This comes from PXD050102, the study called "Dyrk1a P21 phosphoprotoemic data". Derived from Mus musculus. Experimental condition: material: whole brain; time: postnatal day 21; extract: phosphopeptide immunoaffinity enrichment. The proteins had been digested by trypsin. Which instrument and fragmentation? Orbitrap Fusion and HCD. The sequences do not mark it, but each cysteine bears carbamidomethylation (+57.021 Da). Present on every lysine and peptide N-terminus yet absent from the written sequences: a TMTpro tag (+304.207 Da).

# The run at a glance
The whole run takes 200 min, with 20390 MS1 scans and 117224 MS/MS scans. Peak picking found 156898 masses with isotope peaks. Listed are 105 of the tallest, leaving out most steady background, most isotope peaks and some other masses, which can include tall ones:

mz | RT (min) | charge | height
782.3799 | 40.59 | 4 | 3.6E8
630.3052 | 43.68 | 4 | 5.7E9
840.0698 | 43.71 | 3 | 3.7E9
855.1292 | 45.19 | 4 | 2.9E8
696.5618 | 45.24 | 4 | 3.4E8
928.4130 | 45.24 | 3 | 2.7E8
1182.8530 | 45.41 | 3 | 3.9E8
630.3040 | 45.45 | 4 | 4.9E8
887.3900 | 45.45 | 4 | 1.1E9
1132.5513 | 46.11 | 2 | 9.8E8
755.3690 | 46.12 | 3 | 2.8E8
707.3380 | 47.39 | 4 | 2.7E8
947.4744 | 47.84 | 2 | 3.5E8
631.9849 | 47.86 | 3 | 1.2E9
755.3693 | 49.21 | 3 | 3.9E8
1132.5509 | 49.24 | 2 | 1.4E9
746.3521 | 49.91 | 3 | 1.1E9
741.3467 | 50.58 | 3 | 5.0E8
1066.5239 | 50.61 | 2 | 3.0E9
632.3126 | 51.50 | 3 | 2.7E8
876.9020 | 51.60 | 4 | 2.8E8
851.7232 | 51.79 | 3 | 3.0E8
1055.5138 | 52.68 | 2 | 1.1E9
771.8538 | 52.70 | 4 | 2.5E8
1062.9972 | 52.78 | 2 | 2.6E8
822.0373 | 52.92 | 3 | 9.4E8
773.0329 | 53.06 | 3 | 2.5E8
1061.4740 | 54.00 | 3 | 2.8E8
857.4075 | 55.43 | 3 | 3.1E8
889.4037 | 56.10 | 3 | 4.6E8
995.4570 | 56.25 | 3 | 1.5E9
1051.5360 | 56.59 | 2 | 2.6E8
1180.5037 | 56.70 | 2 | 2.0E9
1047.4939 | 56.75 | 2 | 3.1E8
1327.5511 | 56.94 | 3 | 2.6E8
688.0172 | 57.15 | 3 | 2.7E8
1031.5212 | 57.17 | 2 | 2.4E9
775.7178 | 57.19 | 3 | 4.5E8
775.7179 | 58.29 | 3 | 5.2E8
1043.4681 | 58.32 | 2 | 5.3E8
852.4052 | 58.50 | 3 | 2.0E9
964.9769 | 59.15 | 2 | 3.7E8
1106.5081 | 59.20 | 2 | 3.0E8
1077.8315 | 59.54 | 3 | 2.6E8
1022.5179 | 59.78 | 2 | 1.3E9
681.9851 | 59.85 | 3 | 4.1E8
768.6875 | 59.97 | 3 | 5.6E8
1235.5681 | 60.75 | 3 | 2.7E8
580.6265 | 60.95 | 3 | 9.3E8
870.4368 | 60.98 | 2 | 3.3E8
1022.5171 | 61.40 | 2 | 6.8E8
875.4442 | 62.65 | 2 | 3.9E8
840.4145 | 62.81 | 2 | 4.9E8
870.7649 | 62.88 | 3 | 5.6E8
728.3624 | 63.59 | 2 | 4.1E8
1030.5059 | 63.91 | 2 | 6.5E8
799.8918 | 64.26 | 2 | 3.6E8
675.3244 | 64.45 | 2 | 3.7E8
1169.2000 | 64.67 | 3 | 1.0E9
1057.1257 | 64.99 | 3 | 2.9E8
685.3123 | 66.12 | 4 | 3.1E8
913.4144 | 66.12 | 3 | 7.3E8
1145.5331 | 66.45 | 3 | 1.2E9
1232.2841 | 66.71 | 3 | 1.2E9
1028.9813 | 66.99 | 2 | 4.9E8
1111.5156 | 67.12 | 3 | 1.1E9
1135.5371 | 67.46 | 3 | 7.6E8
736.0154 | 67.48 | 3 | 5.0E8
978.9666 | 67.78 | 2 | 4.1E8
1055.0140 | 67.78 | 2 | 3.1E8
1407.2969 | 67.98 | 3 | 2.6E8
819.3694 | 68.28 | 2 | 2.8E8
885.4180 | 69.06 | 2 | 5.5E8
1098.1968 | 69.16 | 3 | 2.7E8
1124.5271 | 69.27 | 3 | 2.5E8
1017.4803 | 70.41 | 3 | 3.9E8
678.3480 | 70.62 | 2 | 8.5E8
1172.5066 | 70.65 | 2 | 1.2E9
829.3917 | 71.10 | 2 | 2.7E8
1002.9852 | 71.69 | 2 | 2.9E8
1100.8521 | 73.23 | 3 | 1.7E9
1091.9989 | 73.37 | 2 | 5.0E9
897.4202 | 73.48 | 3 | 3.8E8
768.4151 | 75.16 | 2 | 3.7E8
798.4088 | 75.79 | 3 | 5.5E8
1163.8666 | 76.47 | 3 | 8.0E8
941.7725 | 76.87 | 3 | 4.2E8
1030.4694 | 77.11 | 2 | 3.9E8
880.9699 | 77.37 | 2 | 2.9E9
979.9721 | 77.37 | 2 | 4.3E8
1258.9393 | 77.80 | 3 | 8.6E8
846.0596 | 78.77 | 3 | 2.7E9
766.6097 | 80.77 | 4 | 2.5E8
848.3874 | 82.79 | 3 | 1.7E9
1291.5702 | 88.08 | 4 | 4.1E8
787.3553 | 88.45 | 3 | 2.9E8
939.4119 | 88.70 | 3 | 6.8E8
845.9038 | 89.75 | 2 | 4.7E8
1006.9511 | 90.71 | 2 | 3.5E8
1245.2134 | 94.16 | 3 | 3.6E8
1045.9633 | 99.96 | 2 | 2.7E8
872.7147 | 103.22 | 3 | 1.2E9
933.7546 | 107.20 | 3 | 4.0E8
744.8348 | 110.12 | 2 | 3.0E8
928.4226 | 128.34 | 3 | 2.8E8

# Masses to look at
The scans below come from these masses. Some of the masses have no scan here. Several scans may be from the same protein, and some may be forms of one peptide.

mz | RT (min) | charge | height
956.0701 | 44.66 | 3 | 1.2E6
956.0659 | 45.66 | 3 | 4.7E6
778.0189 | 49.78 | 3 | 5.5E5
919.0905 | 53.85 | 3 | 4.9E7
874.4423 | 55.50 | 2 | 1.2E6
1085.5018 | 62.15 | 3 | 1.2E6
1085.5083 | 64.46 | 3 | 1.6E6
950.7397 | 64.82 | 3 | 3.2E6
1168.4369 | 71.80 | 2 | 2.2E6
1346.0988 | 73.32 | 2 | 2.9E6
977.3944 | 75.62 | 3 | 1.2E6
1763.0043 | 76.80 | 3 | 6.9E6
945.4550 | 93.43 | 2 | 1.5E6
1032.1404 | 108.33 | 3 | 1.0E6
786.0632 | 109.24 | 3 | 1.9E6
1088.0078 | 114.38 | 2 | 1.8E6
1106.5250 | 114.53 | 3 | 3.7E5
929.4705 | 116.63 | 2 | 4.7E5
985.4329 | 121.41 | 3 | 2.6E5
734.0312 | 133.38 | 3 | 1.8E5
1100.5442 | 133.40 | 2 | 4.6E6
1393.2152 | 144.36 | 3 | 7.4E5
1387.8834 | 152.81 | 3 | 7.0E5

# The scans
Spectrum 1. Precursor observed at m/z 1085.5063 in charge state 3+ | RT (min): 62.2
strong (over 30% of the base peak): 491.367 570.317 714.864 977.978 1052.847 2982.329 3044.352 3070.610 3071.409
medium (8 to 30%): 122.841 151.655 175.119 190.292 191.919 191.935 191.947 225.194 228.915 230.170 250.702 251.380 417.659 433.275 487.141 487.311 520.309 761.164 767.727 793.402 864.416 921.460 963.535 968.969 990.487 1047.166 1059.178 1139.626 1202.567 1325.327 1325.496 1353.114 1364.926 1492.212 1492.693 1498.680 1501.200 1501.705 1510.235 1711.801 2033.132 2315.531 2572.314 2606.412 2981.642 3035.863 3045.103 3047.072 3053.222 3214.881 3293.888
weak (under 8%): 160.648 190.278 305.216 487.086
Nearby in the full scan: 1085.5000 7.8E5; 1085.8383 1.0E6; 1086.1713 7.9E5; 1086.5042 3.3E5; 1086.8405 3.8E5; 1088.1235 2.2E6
Putative peptide: QSSGEQS(+79.97)PDGGLPSDSSDGQGERPLNLR
Confidence: good
Source protein: NGFI-A-binding protein 1 (Nab1, Q61122)
Assigned peaks: 175.119 is y1 | 305.216 is intact tag | 433.275 is b1 | 520.309 is b2 | 570.317 is y10^2 | 714.864 is y13^2 | 793.402 is b5 | 864.416 is y16^2 | 921.460 is b6 | 968.969 is y19-H2O^2 | 977.978 is y19^2 | 990.487 is b7-H3PO4 | 1052.847 is p-H3PO4^3 | 1139.626 is y10 | 1202.567 is b9-H3PO4

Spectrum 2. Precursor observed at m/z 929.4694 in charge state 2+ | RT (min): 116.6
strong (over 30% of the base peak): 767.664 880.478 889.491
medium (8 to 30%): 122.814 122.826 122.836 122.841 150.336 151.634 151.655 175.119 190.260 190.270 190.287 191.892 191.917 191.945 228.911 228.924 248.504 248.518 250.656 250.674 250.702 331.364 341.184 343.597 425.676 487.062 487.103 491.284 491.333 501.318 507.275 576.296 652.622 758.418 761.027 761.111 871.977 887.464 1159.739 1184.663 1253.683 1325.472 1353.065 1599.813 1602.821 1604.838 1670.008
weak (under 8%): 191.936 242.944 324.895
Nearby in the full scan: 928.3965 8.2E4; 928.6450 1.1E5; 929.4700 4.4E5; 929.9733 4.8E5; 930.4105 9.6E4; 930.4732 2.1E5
Putative peptide: SDS(+79.97)ALLEGAELVNR
Confidence: good
Source protein: Huntingtin (Htt, P42859)
Assigned peaks: 175.119 is y1 | 501.318 is y4 | 507.275 is b2 | 576.296 is b3-H3PO4 | 758.418 is y7 | 880.478 is p-H3PO4^2 | 887.464 is y8 | 1184.663 is y11 | 1253.683 is y12-H3PO4

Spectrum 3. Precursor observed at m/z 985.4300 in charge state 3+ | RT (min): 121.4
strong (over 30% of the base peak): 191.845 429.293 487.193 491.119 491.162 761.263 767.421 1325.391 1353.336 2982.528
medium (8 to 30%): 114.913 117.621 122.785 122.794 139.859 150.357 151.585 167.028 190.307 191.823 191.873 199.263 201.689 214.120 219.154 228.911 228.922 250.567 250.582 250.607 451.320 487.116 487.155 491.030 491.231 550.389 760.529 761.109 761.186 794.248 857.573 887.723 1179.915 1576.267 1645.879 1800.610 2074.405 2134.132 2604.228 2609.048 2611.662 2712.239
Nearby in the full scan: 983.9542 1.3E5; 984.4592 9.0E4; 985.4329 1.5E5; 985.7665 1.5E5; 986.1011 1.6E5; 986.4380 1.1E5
Putative peptide: S(+79.97)DEDEDDEEEDEFEPPIVK
Confidence: tentative
Source protein: Nucleolin (Ncl, P09405), if the peptide is right
Assigned peaks: 429.293 is y5^2 | 451.320 is y1 | 550.389 is y2 | 760.529 is y4 | 857.573 is y5

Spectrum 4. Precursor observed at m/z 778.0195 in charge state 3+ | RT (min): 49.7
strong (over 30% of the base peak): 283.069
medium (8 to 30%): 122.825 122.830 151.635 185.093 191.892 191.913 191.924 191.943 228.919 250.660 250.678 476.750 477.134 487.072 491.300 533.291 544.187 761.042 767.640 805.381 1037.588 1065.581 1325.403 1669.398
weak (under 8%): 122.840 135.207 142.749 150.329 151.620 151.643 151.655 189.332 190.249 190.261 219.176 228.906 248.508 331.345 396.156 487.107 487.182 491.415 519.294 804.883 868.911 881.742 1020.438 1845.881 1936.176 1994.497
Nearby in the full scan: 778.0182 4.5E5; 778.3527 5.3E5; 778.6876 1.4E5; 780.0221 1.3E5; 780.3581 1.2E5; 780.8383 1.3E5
Putative peptide: HSHTAGGLPESDDQAELPS(+79.97)
Confidence: good
Source protein: Neuron navigator 1 (Nav1, Q8CH77)
Assigned peaks: 185.093 is y2-H3PO4 | 283.069 is y2 | 396.156 is y3 | 476.750 is b7^2 | 533.291 is b8^2 | 544.187 is int. PESDD | 804.883 is b13^2 | 805.381 is b13^2 iso1 | 868.911 is b14^2 | 1037.588 is a8 | 1065.581 is b8

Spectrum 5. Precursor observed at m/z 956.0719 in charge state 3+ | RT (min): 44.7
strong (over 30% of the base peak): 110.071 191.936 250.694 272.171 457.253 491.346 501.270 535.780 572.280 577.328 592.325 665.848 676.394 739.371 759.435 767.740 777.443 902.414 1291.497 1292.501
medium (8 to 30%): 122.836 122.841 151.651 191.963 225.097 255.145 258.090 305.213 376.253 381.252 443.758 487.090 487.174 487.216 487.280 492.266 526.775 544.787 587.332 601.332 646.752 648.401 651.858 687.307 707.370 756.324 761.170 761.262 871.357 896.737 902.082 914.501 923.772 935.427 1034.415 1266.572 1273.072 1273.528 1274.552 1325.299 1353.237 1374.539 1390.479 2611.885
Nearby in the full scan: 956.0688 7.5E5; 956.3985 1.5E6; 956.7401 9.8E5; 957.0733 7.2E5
Putative peptide: GSQVTHSSLEM(+15.99)PCYDS(+79.97)DDANPR
Confidence: firm
Source protein: Neuron navigator 1 (Nav1, Q8CH77)
Assigned peaks: 110.071 is immonium H | 225.097 is int. HS | 255.145 is y2-NH3 | 258.090 is int. PC | 272.171 is y2 | 305.213 is intact tag | 457.253 is y4 | 492.266 is b7-H2O^2 | 501.270 is b7^2 | 535.780 is b8-H2O^2 | 544.787 is b8^2 | 572.280 is y5 | 577.328 is b3 | 592.325 is b9-H2O^2 | 601.332 is b9^2 | 648.401 is a4 | 665.848 is b10^2 | 676.394 is b4 | 687.307 is y6 | 739.371 is b11^2 | 756.324 is y7-H3PO4 | 759.435 is b5-H2O | 777.443 is b5 | 871.357 is y8-H3PO4 | 914.501 is b6 | 1034.415 is y9-H3PO4 | 1291.497 is y11-H3PO4 | 1292.501 is y11-H3PO4 iso1

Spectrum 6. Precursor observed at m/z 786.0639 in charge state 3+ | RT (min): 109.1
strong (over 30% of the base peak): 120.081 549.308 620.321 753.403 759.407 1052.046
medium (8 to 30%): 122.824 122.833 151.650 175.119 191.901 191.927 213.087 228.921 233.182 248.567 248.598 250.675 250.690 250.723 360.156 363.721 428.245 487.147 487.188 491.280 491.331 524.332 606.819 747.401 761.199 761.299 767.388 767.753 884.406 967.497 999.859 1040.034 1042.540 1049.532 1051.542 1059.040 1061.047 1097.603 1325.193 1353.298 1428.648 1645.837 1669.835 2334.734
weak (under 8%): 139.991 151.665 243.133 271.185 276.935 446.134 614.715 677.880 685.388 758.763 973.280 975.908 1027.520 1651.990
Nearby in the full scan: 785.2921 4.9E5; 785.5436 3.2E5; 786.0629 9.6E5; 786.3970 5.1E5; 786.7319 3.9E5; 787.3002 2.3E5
Putative peptide: S(+79.97)SLETLEDIEENAPLRR
Confidence: fair
Also possible: SS(+79.97)LETLEDIEENAPLRR - speculative
Source protein: CDK5 and ABL1 enzyme substrate 1 (Cables1, Q9ESJ1)
Assigned peaks, assuming the first: 175.119 is y1 | 271.185 is y4^2 | 363.721 is y6^2 | 428.245 is y7^2 | 524.332 is y4-NH3 | 549.308 is y9^2 | 606.819 is y10^2 | 753.403 is p-H3PO4^3 | 884.406 is b5-H2O | 967.497 is y8-NH3 | 1042.540 is b16-H3PO4^2 | 1097.603 is y9

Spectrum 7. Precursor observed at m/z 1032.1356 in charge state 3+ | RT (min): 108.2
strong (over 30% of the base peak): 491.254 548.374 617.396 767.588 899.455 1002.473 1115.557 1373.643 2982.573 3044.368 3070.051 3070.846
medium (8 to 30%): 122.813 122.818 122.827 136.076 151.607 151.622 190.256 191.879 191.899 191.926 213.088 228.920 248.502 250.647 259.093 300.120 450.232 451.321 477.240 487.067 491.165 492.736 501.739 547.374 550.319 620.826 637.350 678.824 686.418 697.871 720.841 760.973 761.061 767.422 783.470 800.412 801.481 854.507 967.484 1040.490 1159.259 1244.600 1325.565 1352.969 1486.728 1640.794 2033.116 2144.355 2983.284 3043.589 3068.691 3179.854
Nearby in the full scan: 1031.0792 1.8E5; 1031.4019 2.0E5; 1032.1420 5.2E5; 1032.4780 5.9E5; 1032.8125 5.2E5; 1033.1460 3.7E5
Putative peptide: SASSYSDIEEIAT(+79.97)PDSSAPSS(+79.97)PK
Confidence: fair
Also possible: SASSYSDIEEIATPDS(+79.97)SAPSS(+79.97)PK - speculative; SASSYSDIEEIATPDSS(+79.97)APSS(+79.97)PK - speculative
Source protein: Neuron navigator 1 (Nav1, Q8CH77)
Assigned peaks, assuming the first: 136.076 is immonium Y | 300.120 is int. PDS | 450.232 is y5^2 | 451.321 is y1 | 477.240 is y6-NH3^2 | 548.374 is y2 | 550.319 is b3 | 617.396 is y3-H3PO4 | 637.350 is b4 | 678.824 is y10^2 | 800.412 is b5 | 801.481 is y5-H3PO4 | 899.455 is y5 | 1002.473 is b7 | 1115.557 is b8 | 1244.600 is b9 | 1373.643 is b10 | 1486.728 is b11 | 1640.794 is b13-H3PO4

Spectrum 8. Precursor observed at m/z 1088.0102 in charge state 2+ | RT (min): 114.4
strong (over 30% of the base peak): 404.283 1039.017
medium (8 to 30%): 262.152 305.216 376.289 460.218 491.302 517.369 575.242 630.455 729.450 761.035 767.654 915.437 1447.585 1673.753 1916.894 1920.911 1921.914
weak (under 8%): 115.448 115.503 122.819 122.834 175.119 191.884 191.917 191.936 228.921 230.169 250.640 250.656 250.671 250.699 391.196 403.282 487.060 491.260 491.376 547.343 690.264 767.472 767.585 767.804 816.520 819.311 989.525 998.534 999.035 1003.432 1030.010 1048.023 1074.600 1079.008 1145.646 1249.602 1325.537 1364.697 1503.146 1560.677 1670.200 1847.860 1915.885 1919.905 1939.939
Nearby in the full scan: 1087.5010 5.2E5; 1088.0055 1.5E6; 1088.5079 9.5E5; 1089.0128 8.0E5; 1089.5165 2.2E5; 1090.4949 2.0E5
Putative peptide: VLLGEEEALEDDS(+79.97)ESR
Confidence: firm
Source protein: Huntingtin (Htt, P42859)
Assigned peaks: 175.119 is y1 | 262.152 is y2 | 305.216 is intact tag | 376.289 is a1 | 391.196 is y3 | 404.283 is b1 | 460.218 is y4-H3PO4 | 517.369 is b2 | 575.242 is y5-H3PO4 | 630.455 is b3 | 690.264 is y6-H3PO4 | 816.520 is b5 | 819.311 is y7-H3PO4 | 1003.432 is y9-H3PO4 | 1039.017 is p-H3PO4^2 | 1074.600 is b7 | 1079.008 is p-H2O^2 | 1145.646 is b8 | 1447.585 is y13-H3PO4 | 1560.677 is y14-H3PO4 | 1673.753 is y15-H3PO4

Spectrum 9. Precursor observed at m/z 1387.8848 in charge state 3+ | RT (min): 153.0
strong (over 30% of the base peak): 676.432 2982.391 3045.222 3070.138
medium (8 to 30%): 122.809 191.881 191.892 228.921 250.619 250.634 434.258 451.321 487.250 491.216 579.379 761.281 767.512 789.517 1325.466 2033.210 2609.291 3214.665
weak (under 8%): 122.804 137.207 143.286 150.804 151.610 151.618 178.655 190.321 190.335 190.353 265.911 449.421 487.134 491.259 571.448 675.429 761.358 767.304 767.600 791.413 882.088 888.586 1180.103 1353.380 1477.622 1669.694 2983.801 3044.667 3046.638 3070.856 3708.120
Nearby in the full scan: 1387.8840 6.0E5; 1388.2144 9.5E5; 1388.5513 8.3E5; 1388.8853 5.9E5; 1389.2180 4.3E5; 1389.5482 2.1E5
Putative peptide: EVEEDS(+79.97)EDEEMS(+79.97)EDEDDS(+79.97)SGEEEVVIPQK
Confidence: speculative
Also possible: EVEEDS(+79.97)EDEEMS(+79.97)EDEDDSS(+79.97)GEEEVVIPQK - speculative; EVEEDS(+79.97)EDEEMSEDEDDS(+79.97)S(+79.97)GEEEVVIPQK - speculative
Source protein: Nucleolin (Ncl, P09405)
Assigned peaks, assuming the first: 434.258 is b1 | 451.321 is y1 | 579.379 is y2 | 676.432 is y3 | 789.517 is y4 | 791.413 is b4 | 888.586 is y5 | 1477.622 is b10-H3PO4

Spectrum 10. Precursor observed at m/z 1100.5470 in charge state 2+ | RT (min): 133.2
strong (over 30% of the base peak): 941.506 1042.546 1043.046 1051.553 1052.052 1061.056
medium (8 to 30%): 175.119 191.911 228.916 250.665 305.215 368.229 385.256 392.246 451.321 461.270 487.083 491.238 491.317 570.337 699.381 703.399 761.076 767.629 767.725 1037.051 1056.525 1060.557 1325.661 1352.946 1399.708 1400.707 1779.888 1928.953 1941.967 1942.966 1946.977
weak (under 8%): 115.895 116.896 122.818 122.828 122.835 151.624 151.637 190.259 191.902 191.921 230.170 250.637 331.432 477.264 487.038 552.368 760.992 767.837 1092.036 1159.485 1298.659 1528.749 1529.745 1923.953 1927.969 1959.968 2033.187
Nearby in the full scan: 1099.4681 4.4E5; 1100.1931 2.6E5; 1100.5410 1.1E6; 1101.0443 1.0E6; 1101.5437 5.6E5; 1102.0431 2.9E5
Putative peptide: SS(+79.97)LETLEDIEENAPLR
Confidence: good
Source protein: CDK5 and ABL1 enzyme substrate 1 (Cables1, Q9ESJ1)
Assigned peaks: 175.119 is y1 | 305.215 is intact tag | 368.229 is y3-NH3 | 385.256 is y3 | 392.246 is b1 | 461.270 is b2-H3PO4 | 570.337 is y5 | 699.381 is y6 | 703.399 is b4-H3PO4 | 941.506 is y8 | 1051.553 is p-H3PO4^2 | 1052.052 is p-H3PO4^2 iso1 | 1056.525 is y9 | 1092.036 is p-NH3^2 | 1298.659 is y11 | 1399.708 is y12 | 1400.707 is y12 iso1 | 1528.749 is y13 | 1529.745 is y13 iso1 | 1927.969 is b15-H3PO4

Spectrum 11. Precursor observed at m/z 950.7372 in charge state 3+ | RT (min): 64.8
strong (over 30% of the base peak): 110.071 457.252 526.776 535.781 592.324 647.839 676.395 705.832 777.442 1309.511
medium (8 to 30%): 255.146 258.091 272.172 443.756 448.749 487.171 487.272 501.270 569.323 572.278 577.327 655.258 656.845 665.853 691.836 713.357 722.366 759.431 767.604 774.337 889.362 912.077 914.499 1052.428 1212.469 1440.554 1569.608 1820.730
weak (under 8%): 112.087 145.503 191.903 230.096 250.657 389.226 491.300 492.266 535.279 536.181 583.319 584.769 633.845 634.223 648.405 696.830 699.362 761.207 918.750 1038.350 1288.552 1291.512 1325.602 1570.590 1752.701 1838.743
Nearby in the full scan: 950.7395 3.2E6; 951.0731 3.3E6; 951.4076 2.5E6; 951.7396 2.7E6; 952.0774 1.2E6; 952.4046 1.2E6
Relative to scan 5, the neutral mass is about 16.00 Da lighter. Shared peaks include that scan's b3, b4, b5, b6, b7^2, y2, y4 and y5.
Putative peptide: GSQVTHSS(+79.97)LEMPCYDSDDANPR
Confidence: fair
Also possible: GSQVTHS(+79.97)SLEMPCYDSDDANPR - speculative
Source protein: Neuron navigator 1 (Nav1, Q8CH77)
Assigned peaks, assuming the first: 110.071 is immonium H | 112.087 is immonium R-NH3 | 230.096 is int. PC-CO | 255.146 is y2-NH3 | 258.091 is int. PC | 272.172 is y2 | 448.749 is b6-H2O^2 | 457.252 is y4 | 492.266 is b7-H2O^2 | 501.270 is b7^2 | 535.781 is b8-H3PO4^2 | 536.181 is int. PCYD | 572.278 is y5 | 577.327 is b3 | 584.769 is b8^2 | 592.324 is b9-H3PO4^2 | 655.258 is y11^2 | 656.845 is b10-H3PO4^2 | 676.395 is b4 | 696.830 is b10-H2O^2 | 705.832 is b10^2 | 722.366 is b11-H3PO4^2 | 759.431 is b5-H2O | 774.337 is y7 | 777.442 is b5 | 889.362 is y8 | 914.499 is b6 | 1052.428 is y9 | 1212.469 is y10 | 1291.512 is y11-H2O | 1309.511 is y11 | 1440.554 is y12 | 1838.743 is y16-H3PO4

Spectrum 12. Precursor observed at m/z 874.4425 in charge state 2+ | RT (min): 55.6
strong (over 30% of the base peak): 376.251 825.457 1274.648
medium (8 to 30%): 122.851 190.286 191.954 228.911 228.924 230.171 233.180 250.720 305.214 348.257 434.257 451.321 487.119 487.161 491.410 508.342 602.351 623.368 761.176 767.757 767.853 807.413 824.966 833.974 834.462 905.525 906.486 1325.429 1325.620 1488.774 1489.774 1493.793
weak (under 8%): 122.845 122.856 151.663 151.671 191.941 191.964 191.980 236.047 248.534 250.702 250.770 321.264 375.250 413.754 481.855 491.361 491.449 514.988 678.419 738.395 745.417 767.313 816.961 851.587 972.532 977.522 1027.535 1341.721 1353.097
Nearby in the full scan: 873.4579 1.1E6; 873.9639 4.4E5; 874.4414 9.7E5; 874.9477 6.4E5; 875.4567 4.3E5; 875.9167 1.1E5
Putative peptide: APEAAVS(+79.97)DDGK
Confidence: firm
Source protein: Neuron navigator 1 (Nav1, Q8CH77)
Assigned peaks: 305.214 is intact tag | 348.257 is a1 | 376.251 is b1 | 451.321 is y1 | 508.342 is y2 | 602.351 is b3 | 623.368 is y3 | 738.395 is y4 | 807.413 is y5-H3PO4 | 825.457 is p-H3PO4^2 | 906.486 is y6-H3PO4 | 977.522 is y7-H3PO4 | 1027.535 is b8-H3PO4 | 1274.648 is y10-H3PO4

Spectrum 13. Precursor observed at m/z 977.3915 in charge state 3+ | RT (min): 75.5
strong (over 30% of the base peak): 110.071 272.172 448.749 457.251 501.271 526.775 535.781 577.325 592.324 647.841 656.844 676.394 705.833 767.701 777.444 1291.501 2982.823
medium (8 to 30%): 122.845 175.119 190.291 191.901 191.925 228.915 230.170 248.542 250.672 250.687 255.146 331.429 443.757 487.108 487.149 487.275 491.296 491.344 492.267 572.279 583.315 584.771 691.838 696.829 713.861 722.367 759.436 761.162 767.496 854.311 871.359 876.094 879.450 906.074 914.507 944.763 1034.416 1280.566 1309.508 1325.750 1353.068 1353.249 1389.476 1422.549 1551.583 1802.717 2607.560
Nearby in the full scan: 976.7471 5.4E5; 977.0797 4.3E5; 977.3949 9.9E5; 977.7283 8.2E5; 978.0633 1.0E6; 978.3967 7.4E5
Relative to scan 5, this peptide measures about 63.96 Da heavier. Recurring here: that scan's b3, b4, b5, b6, b7^2, y2, y4 and y5.
Putative peptide: GSQVTHSS(+79.97)LEMPCYDS(+79.97)DDANPR
Confidence: tentative
Also possible: GSQVTHS(+79.97)SLEMPCYDS(+79.97)DDANPR - tentative
Source protein: Neuron navigator 1 (Nav1, Q8CH77)
Assigned peaks, assuming the first: 110.071 is immonium H | 175.119 is y1 | 255.146 is y2-NH3 | 272.172 is y2 | 448.749 is b6-H2O^2 | 457.251 is y4 | 492.267 is b7-H2O^2 | 501.271 is b7^2 | 535.781 is b8-H3PO4^2 | 572.279 is y5 | 577.325 is b3 | 584.771 is b8^2 | 592.324 is b9-H3PO4^2 | 656.844 is b10-H3PO4^2 | 676.394 is b4 | 696.829 is b10-H2O^2 | 705.833 is b10^2 | 722.367 is b11-H3PO4^2 | 759.436 is b5-H2O | 777.444 is b5 | 854.311 is y7 | 871.359 is y8-H3PO4 | 914.507 is b6 | 1034.416 is y9-H3PO4 | 1291.501 is y11-H3PO4 | 1389.476 is y11 | 1422.549 is y12-H3PO4 | 1551.583 is y13-H3PO4

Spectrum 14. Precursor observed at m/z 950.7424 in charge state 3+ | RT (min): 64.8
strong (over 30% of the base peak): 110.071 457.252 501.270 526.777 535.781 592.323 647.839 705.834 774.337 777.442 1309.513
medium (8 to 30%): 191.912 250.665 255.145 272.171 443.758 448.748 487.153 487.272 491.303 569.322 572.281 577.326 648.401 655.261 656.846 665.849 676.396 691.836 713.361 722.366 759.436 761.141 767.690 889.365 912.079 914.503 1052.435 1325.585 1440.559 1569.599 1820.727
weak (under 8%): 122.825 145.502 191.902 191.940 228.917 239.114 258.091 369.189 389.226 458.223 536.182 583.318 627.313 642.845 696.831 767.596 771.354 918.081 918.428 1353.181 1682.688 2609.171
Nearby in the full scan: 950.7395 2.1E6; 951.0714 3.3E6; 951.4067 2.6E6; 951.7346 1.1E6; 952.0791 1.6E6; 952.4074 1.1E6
Relative to scan 5, the neutral mass is about 15.99 Da lighter. Shared peaks include scan 5's b3, b4, b5, b6, b7^2, y2, y4 and y5.
Putative peptide: GSQVTHSS(+79.97)LEMPCYDSDDANPR
Confidence: good
Source protein: Neuron navigator 1 (Nav1, Q8CH77)
Assigned peaks: 110.071 is immonium H | 239.114 is int. TH | 255.145 is y2-NH3 | 258.091 is int. PC | 272.171 is y2 | 369.189 is y3-NH3 | 448.748 is b6-H2O^2 | 457.252 is y4 | 501.270 is b7^2 | 535.781 is b8-H3PO4^2 | 536.182 is int. PCYD | 572.281 is y5 | 577.326 is b3 | 592.323 is b9-H3PO4^2 | 648.401 is a4 | 655.261 is y11^2 | 656.846 is b10-H3PO4^2 | 676.396 is b4 | 696.831 is b10-H2O^2 | 705.834 is b10^2 | 722.366 is b11-H3PO4^2 | 759.436 is b5-H2O | 771.354 is b11^2 | 774.337 is y7 | 777.442 is b5 | 889.365 is y8 | 914.503 is b6 | 918.081 is p-H3PO4^3 | 1052.435 is y9 | 1309.513 is y11 | 1440.559 is y12 | 1569.599 is y13 | 1682.688 is y14

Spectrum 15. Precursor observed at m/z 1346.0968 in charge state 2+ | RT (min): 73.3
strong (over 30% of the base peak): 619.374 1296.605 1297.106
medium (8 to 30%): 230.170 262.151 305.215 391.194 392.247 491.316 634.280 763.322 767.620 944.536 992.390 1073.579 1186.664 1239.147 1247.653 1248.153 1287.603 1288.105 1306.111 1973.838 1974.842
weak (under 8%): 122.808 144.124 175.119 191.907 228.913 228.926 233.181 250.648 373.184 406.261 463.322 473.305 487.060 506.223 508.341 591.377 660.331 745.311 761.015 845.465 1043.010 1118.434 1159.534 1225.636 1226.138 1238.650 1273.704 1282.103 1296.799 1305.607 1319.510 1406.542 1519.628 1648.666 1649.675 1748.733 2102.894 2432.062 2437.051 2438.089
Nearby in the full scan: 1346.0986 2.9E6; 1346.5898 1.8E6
Putative peptide: SVQPEVELSGGSGS(+79.97)GGDEGADESR as its M+1 isotope
Confidence: fair
Also possible: SVQPEVELSGGS(+79.97)GSGGDEGADESR as its M+1 isotope - speculative
Source protein: Neuron navigator 1 (Nav1, Q8CH77)
Assigned peaks, assuming the first: 175.119 is y1 | 262.151 is y2 | 305.215 is intact tag | 373.184 is y3-H2O | 391.194 is y3 | 392.247 is b1 | 463.322 is a2 | 473.305 is b2-H2O | 491.316 is b2 | 506.223 is y4 | 591.377 is a3 | 619.374 is b3 | 634.280 is y6 | 745.311 is y7-H2O | 763.322 is y7 | 845.465 is b5 | 944.536 is b6 | 992.390 is y10 | 1073.579 is b7 | 1118.434 is y12-H3PO4 | 1186.664 is b8 | 1273.704 is b9 | 1296.605 is p-H3PO4^2 | 1297.106 is p-H3PO4^2 iso1 | 1319.510 is y15-H3PO4 | 1406.542 is y16-H3PO4 | 1519.628 is y17-H3PO4 | 1648.666 is y18-H3PO4 | 1649.675 is y18-H3PO4 iso1 | 1973.838 is y21-H3PO4 | 1974.842 is y21-H3PO4 iso1

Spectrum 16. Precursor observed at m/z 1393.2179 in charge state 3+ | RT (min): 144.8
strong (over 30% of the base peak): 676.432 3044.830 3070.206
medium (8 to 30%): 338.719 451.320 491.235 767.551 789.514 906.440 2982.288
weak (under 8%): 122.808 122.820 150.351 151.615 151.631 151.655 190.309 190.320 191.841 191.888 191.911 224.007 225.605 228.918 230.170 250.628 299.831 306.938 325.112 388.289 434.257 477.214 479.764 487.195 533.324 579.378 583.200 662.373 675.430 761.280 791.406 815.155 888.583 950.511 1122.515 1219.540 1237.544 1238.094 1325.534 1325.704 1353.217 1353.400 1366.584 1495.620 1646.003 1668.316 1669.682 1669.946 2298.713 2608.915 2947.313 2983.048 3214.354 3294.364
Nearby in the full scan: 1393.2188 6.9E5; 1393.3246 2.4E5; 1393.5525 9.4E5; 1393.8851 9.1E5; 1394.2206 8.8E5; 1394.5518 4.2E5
Putative peptide: EVEEDSEDEEM(+15.99)S(+79.97)EDEDDS(+79.97)S(+79.97)GEEEVVIPQK
Confidence: tentative
Source protein: Nucleolin (Ncl, P09405), if the peptide is right
Assigned peaks: 338.719 is y3^2 | 434.257 is b1 | 451.320 is y1 | 533.324 is b2 | 579.378 is y2 | 662.373 is b3 | 676.432 is y3 | 789.514 is y4 | 791.406 is b4 | 888.583 is y5 | 906.440 is b5 | 1122.515 is b7 | 1219.540 is b8-H2O | 1237.544 is b8 | 1366.584 is b9 | 1495.620 is b10

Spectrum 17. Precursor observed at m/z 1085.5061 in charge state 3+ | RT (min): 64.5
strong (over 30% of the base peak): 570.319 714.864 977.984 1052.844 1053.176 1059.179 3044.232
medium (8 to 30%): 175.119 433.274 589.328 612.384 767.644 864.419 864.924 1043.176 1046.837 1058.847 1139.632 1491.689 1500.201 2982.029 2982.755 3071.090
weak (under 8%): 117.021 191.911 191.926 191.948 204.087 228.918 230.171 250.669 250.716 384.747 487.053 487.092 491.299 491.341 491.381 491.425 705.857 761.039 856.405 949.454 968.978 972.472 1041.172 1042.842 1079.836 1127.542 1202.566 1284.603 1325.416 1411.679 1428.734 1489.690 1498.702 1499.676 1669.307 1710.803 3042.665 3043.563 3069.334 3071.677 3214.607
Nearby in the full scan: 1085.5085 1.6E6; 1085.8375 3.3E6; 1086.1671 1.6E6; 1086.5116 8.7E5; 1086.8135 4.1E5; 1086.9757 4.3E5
The same precursor as scan 1, but 2 min later. A modification may sit on another residue here, which would move the fragments between the two sites. The peaks in common include scan 1's b1, y1, y10, y10^2, y13^2, y16^2 and y19^2.
Putative peptide: QSS(+79.97)GEQSPDGGLPSDSSDGQGERPLNLR
Confidence: tentative
Also possible: QS(+79.97)SGEQSPDGGLPSDSSDGQGERPLNLR - speculative
Source protein: NGFI-A-binding protein 1 (Nab1, Q61122)
Assigned peaks, assuming the first: 175.119 is y1 | 384.747 is y6^2 | 433.274 is b1 | 570.319 is y10^2 | 589.328 is b3-H3PO4 | 612.384 is y5 | 705.857 is y13-H2O^2 | 714.864 is y13^2 | 864.419 is y16^2 | 864.924 is y16^2 iso1 | 968.978 is y19-H2O^2 | 977.984 is y19^2 | 1052.844 is p-H3PO4^3 | 1053.176 is p-H3PO4^3 iso1 | 1079.836 is p-NH3^3 | 1127.542 is y22^2 | 1139.632 is y10 | 1202.566 is b9-H3PO4 | 1284.603 is y25^2 | 1428.734 is y13 | 1710.803 is y16-NH3

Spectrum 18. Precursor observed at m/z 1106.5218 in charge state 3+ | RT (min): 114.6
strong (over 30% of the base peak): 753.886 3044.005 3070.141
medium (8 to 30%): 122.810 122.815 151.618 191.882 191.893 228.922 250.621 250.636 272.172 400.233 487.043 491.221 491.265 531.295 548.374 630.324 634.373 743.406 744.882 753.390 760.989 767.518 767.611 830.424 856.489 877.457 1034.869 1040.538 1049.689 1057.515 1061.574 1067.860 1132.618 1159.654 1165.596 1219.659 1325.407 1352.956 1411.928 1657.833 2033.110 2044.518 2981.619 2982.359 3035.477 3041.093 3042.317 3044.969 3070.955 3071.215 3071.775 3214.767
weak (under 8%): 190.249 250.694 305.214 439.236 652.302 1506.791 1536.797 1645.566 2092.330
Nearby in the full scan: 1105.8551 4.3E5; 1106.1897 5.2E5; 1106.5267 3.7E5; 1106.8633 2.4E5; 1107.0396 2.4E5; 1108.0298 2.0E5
Putative peptide: SEIGGELAASS(+79.97)GVST(+79.97)PGSVGHDIITEQPR as its M+2 isotope
Confidence: speculative
Also possible: SEIGGELAASSGVS(+79.97)T(+79.97)PGSVGHDIITEQPR as its M+2 isotope - speculative; SEIGGELAASS(+79.97)GVS(+79.97)TPGSVGHDIITEQPR as its M+2 isotope - speculative
Source protein: Huntingtin (Htt, P42859), if the peptide is right
Assigned peaks, assuming the first: 272.172 is y2 | 305.214 is intact tag | 400.233 is y3 | 630.324 is y5 | 634.373 is b3 | 743.406 is y6 | 744.882 is y14-NH3^2 | 753.390 is y14^2 | 753.886 is y14^2 iso1 | 856.489 is y7 | 877.457 is b6 | 1061.574 is b8 | 1132.618 is b9 | 1165.596 is y10 | 1219.659 is b10

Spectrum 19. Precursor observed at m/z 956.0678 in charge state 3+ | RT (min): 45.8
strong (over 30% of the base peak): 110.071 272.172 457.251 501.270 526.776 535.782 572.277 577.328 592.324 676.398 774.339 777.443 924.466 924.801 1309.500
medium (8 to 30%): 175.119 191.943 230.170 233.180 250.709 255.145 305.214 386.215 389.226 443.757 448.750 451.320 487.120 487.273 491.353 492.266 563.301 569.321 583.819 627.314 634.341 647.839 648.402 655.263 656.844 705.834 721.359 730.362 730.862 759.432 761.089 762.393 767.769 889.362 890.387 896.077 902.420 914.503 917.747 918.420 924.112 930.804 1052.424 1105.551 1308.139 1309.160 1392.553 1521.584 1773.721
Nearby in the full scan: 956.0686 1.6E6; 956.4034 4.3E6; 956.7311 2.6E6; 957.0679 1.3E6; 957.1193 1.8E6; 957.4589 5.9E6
Same precursor as scan 5. A modification may sit on another residue here, which would move the fragments between the two sites. Recurring here: that scan's b3, b4, b5, b6, y2, y4 and y5.
Putative peptide: GSQVTHS(+79.97)SLEM(+15.99)PCYDSDDANPR
Confidence: tentative
Also possible: GSQVTHSS(+79.97)LEM(+15.99)PCYDSDDANPR - tentative
Source protein: Neuron navigator 1 (Nav1, Q8CH77)
Assigned peaks, assuming the first: 110.071 is immonium H | 175.119 is y1 | 255.145 is y2-NH3 | 272.172 is y2 | 305.214 is intact tag | 386.215 is y3 | 448.750 is b6-H2O^2 | 457.251 is y4 | 492.266 is b7-H3PO4^2 | 535.782 is b8-H3PO4^2 | 572.277 is y5 | 577.328 is b3 | 592.324 is b9-H3PO4^2 | 648.402 is a4 | 655.263 is y11^2 | 656.844 is b10-H3PO4^2 | 676.398 is b4 | 705.834 is b10^2 | 730.362 is b11-H3PO4^2 | 730.862 is b11-H3PO4^2 iso1 | 759.432 is b5-H2O | 774.339 is y7 | 777.443 is b5 | 889.362 is y8 | 914.503 is b6 | 1052.424 is y9 | 1309.500 is y11 | 1392.553 is y12-CH4SO | 1521.584 is y13-CH4SO

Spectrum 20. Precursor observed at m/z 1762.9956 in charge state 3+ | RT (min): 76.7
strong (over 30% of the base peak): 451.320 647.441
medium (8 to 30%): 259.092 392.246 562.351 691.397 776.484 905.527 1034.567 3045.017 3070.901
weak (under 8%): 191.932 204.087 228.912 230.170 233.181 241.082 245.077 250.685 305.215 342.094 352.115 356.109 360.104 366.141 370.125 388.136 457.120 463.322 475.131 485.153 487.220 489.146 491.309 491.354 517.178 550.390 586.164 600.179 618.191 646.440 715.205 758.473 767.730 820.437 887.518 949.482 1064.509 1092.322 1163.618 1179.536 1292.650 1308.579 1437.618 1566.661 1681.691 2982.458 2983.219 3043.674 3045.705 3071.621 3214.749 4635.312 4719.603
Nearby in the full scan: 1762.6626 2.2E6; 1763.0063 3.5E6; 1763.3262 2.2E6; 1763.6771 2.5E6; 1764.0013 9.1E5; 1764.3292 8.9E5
Putative peptide: SVAEEEDDEEEDEDDEDEDDEEEDDEDDDEEEEEEEPVK as its M+2 isotope
Confidence: firm
Source protein: Nucleolin (Ncl, P09405)
Assigned peaks: 241.082 is int. EE-H2O | 245.077 is int. ED | 259.092 is int. EE | 305.215 is intact tag | 342.094 is int. EDD-H2O | 360.104 is int. EDD | 370.125 is int. EEE-H2O | 388.136 is int. EEE | 392.246 is b1 | 451.320 is y1 | 463.322 is a2 | 475.131 is int. DEDD | 489.146 is int. EEDD | 491.309 is b2 | 517.178 is int. EEEE | 550.390 is y2 | 562.351 is b3 | 647.441 is y3 | 691.397 is b4 | 758.473 is y4-H2O | 776.484 is y4 | 820.437 is b5 | 887.518 is y5-H2O | 905.527 is y5 | 949.482 is b6 | 1034.567 is y6 | 1064.509 is b7 | 1163.618 is y7 | 1179.536 is b8 | 1292.650 is y8 | 1308.579 is b9 | 1437.618 is b10 | 1566.661 is b11 | 1681.691 is b12

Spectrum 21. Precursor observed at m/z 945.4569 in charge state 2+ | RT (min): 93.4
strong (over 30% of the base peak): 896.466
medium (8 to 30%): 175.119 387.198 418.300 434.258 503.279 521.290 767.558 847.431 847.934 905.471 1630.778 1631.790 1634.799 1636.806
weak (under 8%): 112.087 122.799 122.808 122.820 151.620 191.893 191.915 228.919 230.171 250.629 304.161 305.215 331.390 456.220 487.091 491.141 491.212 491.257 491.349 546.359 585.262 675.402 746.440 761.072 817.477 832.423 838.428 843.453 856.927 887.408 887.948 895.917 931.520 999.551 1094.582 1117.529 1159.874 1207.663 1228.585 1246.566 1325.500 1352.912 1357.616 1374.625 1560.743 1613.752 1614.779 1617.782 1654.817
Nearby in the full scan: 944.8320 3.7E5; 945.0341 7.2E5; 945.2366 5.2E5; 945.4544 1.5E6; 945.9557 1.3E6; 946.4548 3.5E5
Putative peptide: LQEAANYIES(+79.97)PDR
Confidence: firm
Source protein: Neuron navigator 1 (Nav1, Q8CH77)
Assigned peaks: 112.087 is immonium R-NH3 | 175.119 is y1 | 305.215 is intact tag | 387.198 is y3 | 418.300 is b1 | 456.220 is y4-H3PO4 | 546.359 is b2 | 585.262 is y5-H3PO4 | 675.402 is b3 | 746.440 is b4 | 817.477 is b5 | 896.466 is p-H3PO4^2 | 931.520 is b6 | 1094.582 is b7 | 1117.529 is y10-H3PO4 | 1207.663 is b8 | 1246.566 is y11-H3PO4 | 1374.625 is y12-H3PO4

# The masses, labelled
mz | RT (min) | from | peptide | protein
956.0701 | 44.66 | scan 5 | GSQVTHSSLEM(+15.99)PCYDS(+79.97)DDANPR | Nav1
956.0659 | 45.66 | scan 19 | GSQVTHS(+79.97)SLEM(+15.99)PCYDSDDANPR (site uncertain) | Nav1
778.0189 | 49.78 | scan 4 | HSHTAGGLPESDDQAELPS(+79.97) | Nav1
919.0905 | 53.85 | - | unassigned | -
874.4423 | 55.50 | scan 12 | APEAAVS(+79.97)DDGK | Nav1
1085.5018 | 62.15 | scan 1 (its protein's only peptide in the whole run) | QSSGEQS(+79.97)PDGGLPSDSSDGQGERPLNLR | Nab1 (rests on one peptide)
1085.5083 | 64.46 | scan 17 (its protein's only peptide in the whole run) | QSS(+79.97)GEQSPDGGLPSDSSDGQGERPLNLR (site uncertain) | Nab1 (rests on one peptide)
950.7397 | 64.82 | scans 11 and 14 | GSQVTHSS(+79.97)LEMPCYDSDDANPR | Nav1
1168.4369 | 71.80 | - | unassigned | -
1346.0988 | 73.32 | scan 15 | SVQPEVELSGGSGS(+79.97)GGDEGADESR as its M+1 isotope (site uncertain) | Nav1
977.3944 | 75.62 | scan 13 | GSQVTHSS(+79.97)LEMPCYDS(+79.97)DDANPR (site uncertain) | Nav1
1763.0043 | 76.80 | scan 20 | SVAEEEDDEEEDEDDEDEDDEEEDDEDDDEEEEEEEPVK as its M+2 isotope | Ncl
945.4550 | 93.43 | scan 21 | LQEAANYIES(+79.97)PDR | Nav1
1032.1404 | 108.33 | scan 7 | SASSYSDIEEIAT(+79.97)PDSSAPSS(+79.97)PK (site uncertain) | Nav1
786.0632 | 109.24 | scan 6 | S(+79.97)SLETLEDIEENAPLRR (site uncertain) | Cables1
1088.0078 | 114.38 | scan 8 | VLLGEEEALEDDS(+79.97)ESR | Htt
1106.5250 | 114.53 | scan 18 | SEIGGELAASS(+79.97)GVST(+79.97)PGSVGHDIITEQPR as its M+2 isotope (only a guess) | Htt, if the peptide is right
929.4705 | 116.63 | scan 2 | SDS(+79.97)ALLEGAELVNR | Htt
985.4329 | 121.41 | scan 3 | S(+79.97)DEDEDDEEEDEFEPPIVK (uncertain) | Ncl, if the peptide is right
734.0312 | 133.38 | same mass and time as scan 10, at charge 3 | SS(+79.97)LETLEDIEENAPLR | Cables1
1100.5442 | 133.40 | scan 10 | SS(+79.97)LETLEDIEENAPLR | Cables1
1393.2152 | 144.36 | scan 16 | EVEEDSEDEEM(+15.99)S(+79.97)EDEDDS(+79.97)S(+79.97)GEEEVVIPQK (only a guess) | Ncl, if the peptide is right
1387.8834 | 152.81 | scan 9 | EVEEDS(+79.97)EDEEMS(+79.97)EDEDDS(+79.97)SGEEEVVIPQK (site uncertain) | Ncl

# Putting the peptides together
- Scans 2 and 8: 2 peptides of Huntingtin (Htt, P42859). These scans cover residues 422-437 and 2091-2104 of its 3119 residues. Scan 18 may belong here too.
- Scans 4, 5, 7, 11, 12, 13, 14, 15, 19 and 21: 6 peptides of Neuron navigator 1 (Nav1, Q8CH77). These scans cover residues 8-31, 191-201, 284-305, 961-979, 1231-1253 and 1851-1863 of its 1875 residues.
- Scans 6 and 10: 2 peptides of CDK5 and ABL1 enzyme substrate 1 (Cables1, Q9ESJ1). These scans cover residues 251-267 of its 568 residues.
- Scans 9 and 20: 2 peptides of Nucleolin (Ncl, P09405). These scans cover residues 23-51 and 238-276 of its 707 residues. Scans 3 and 16 may belong here too.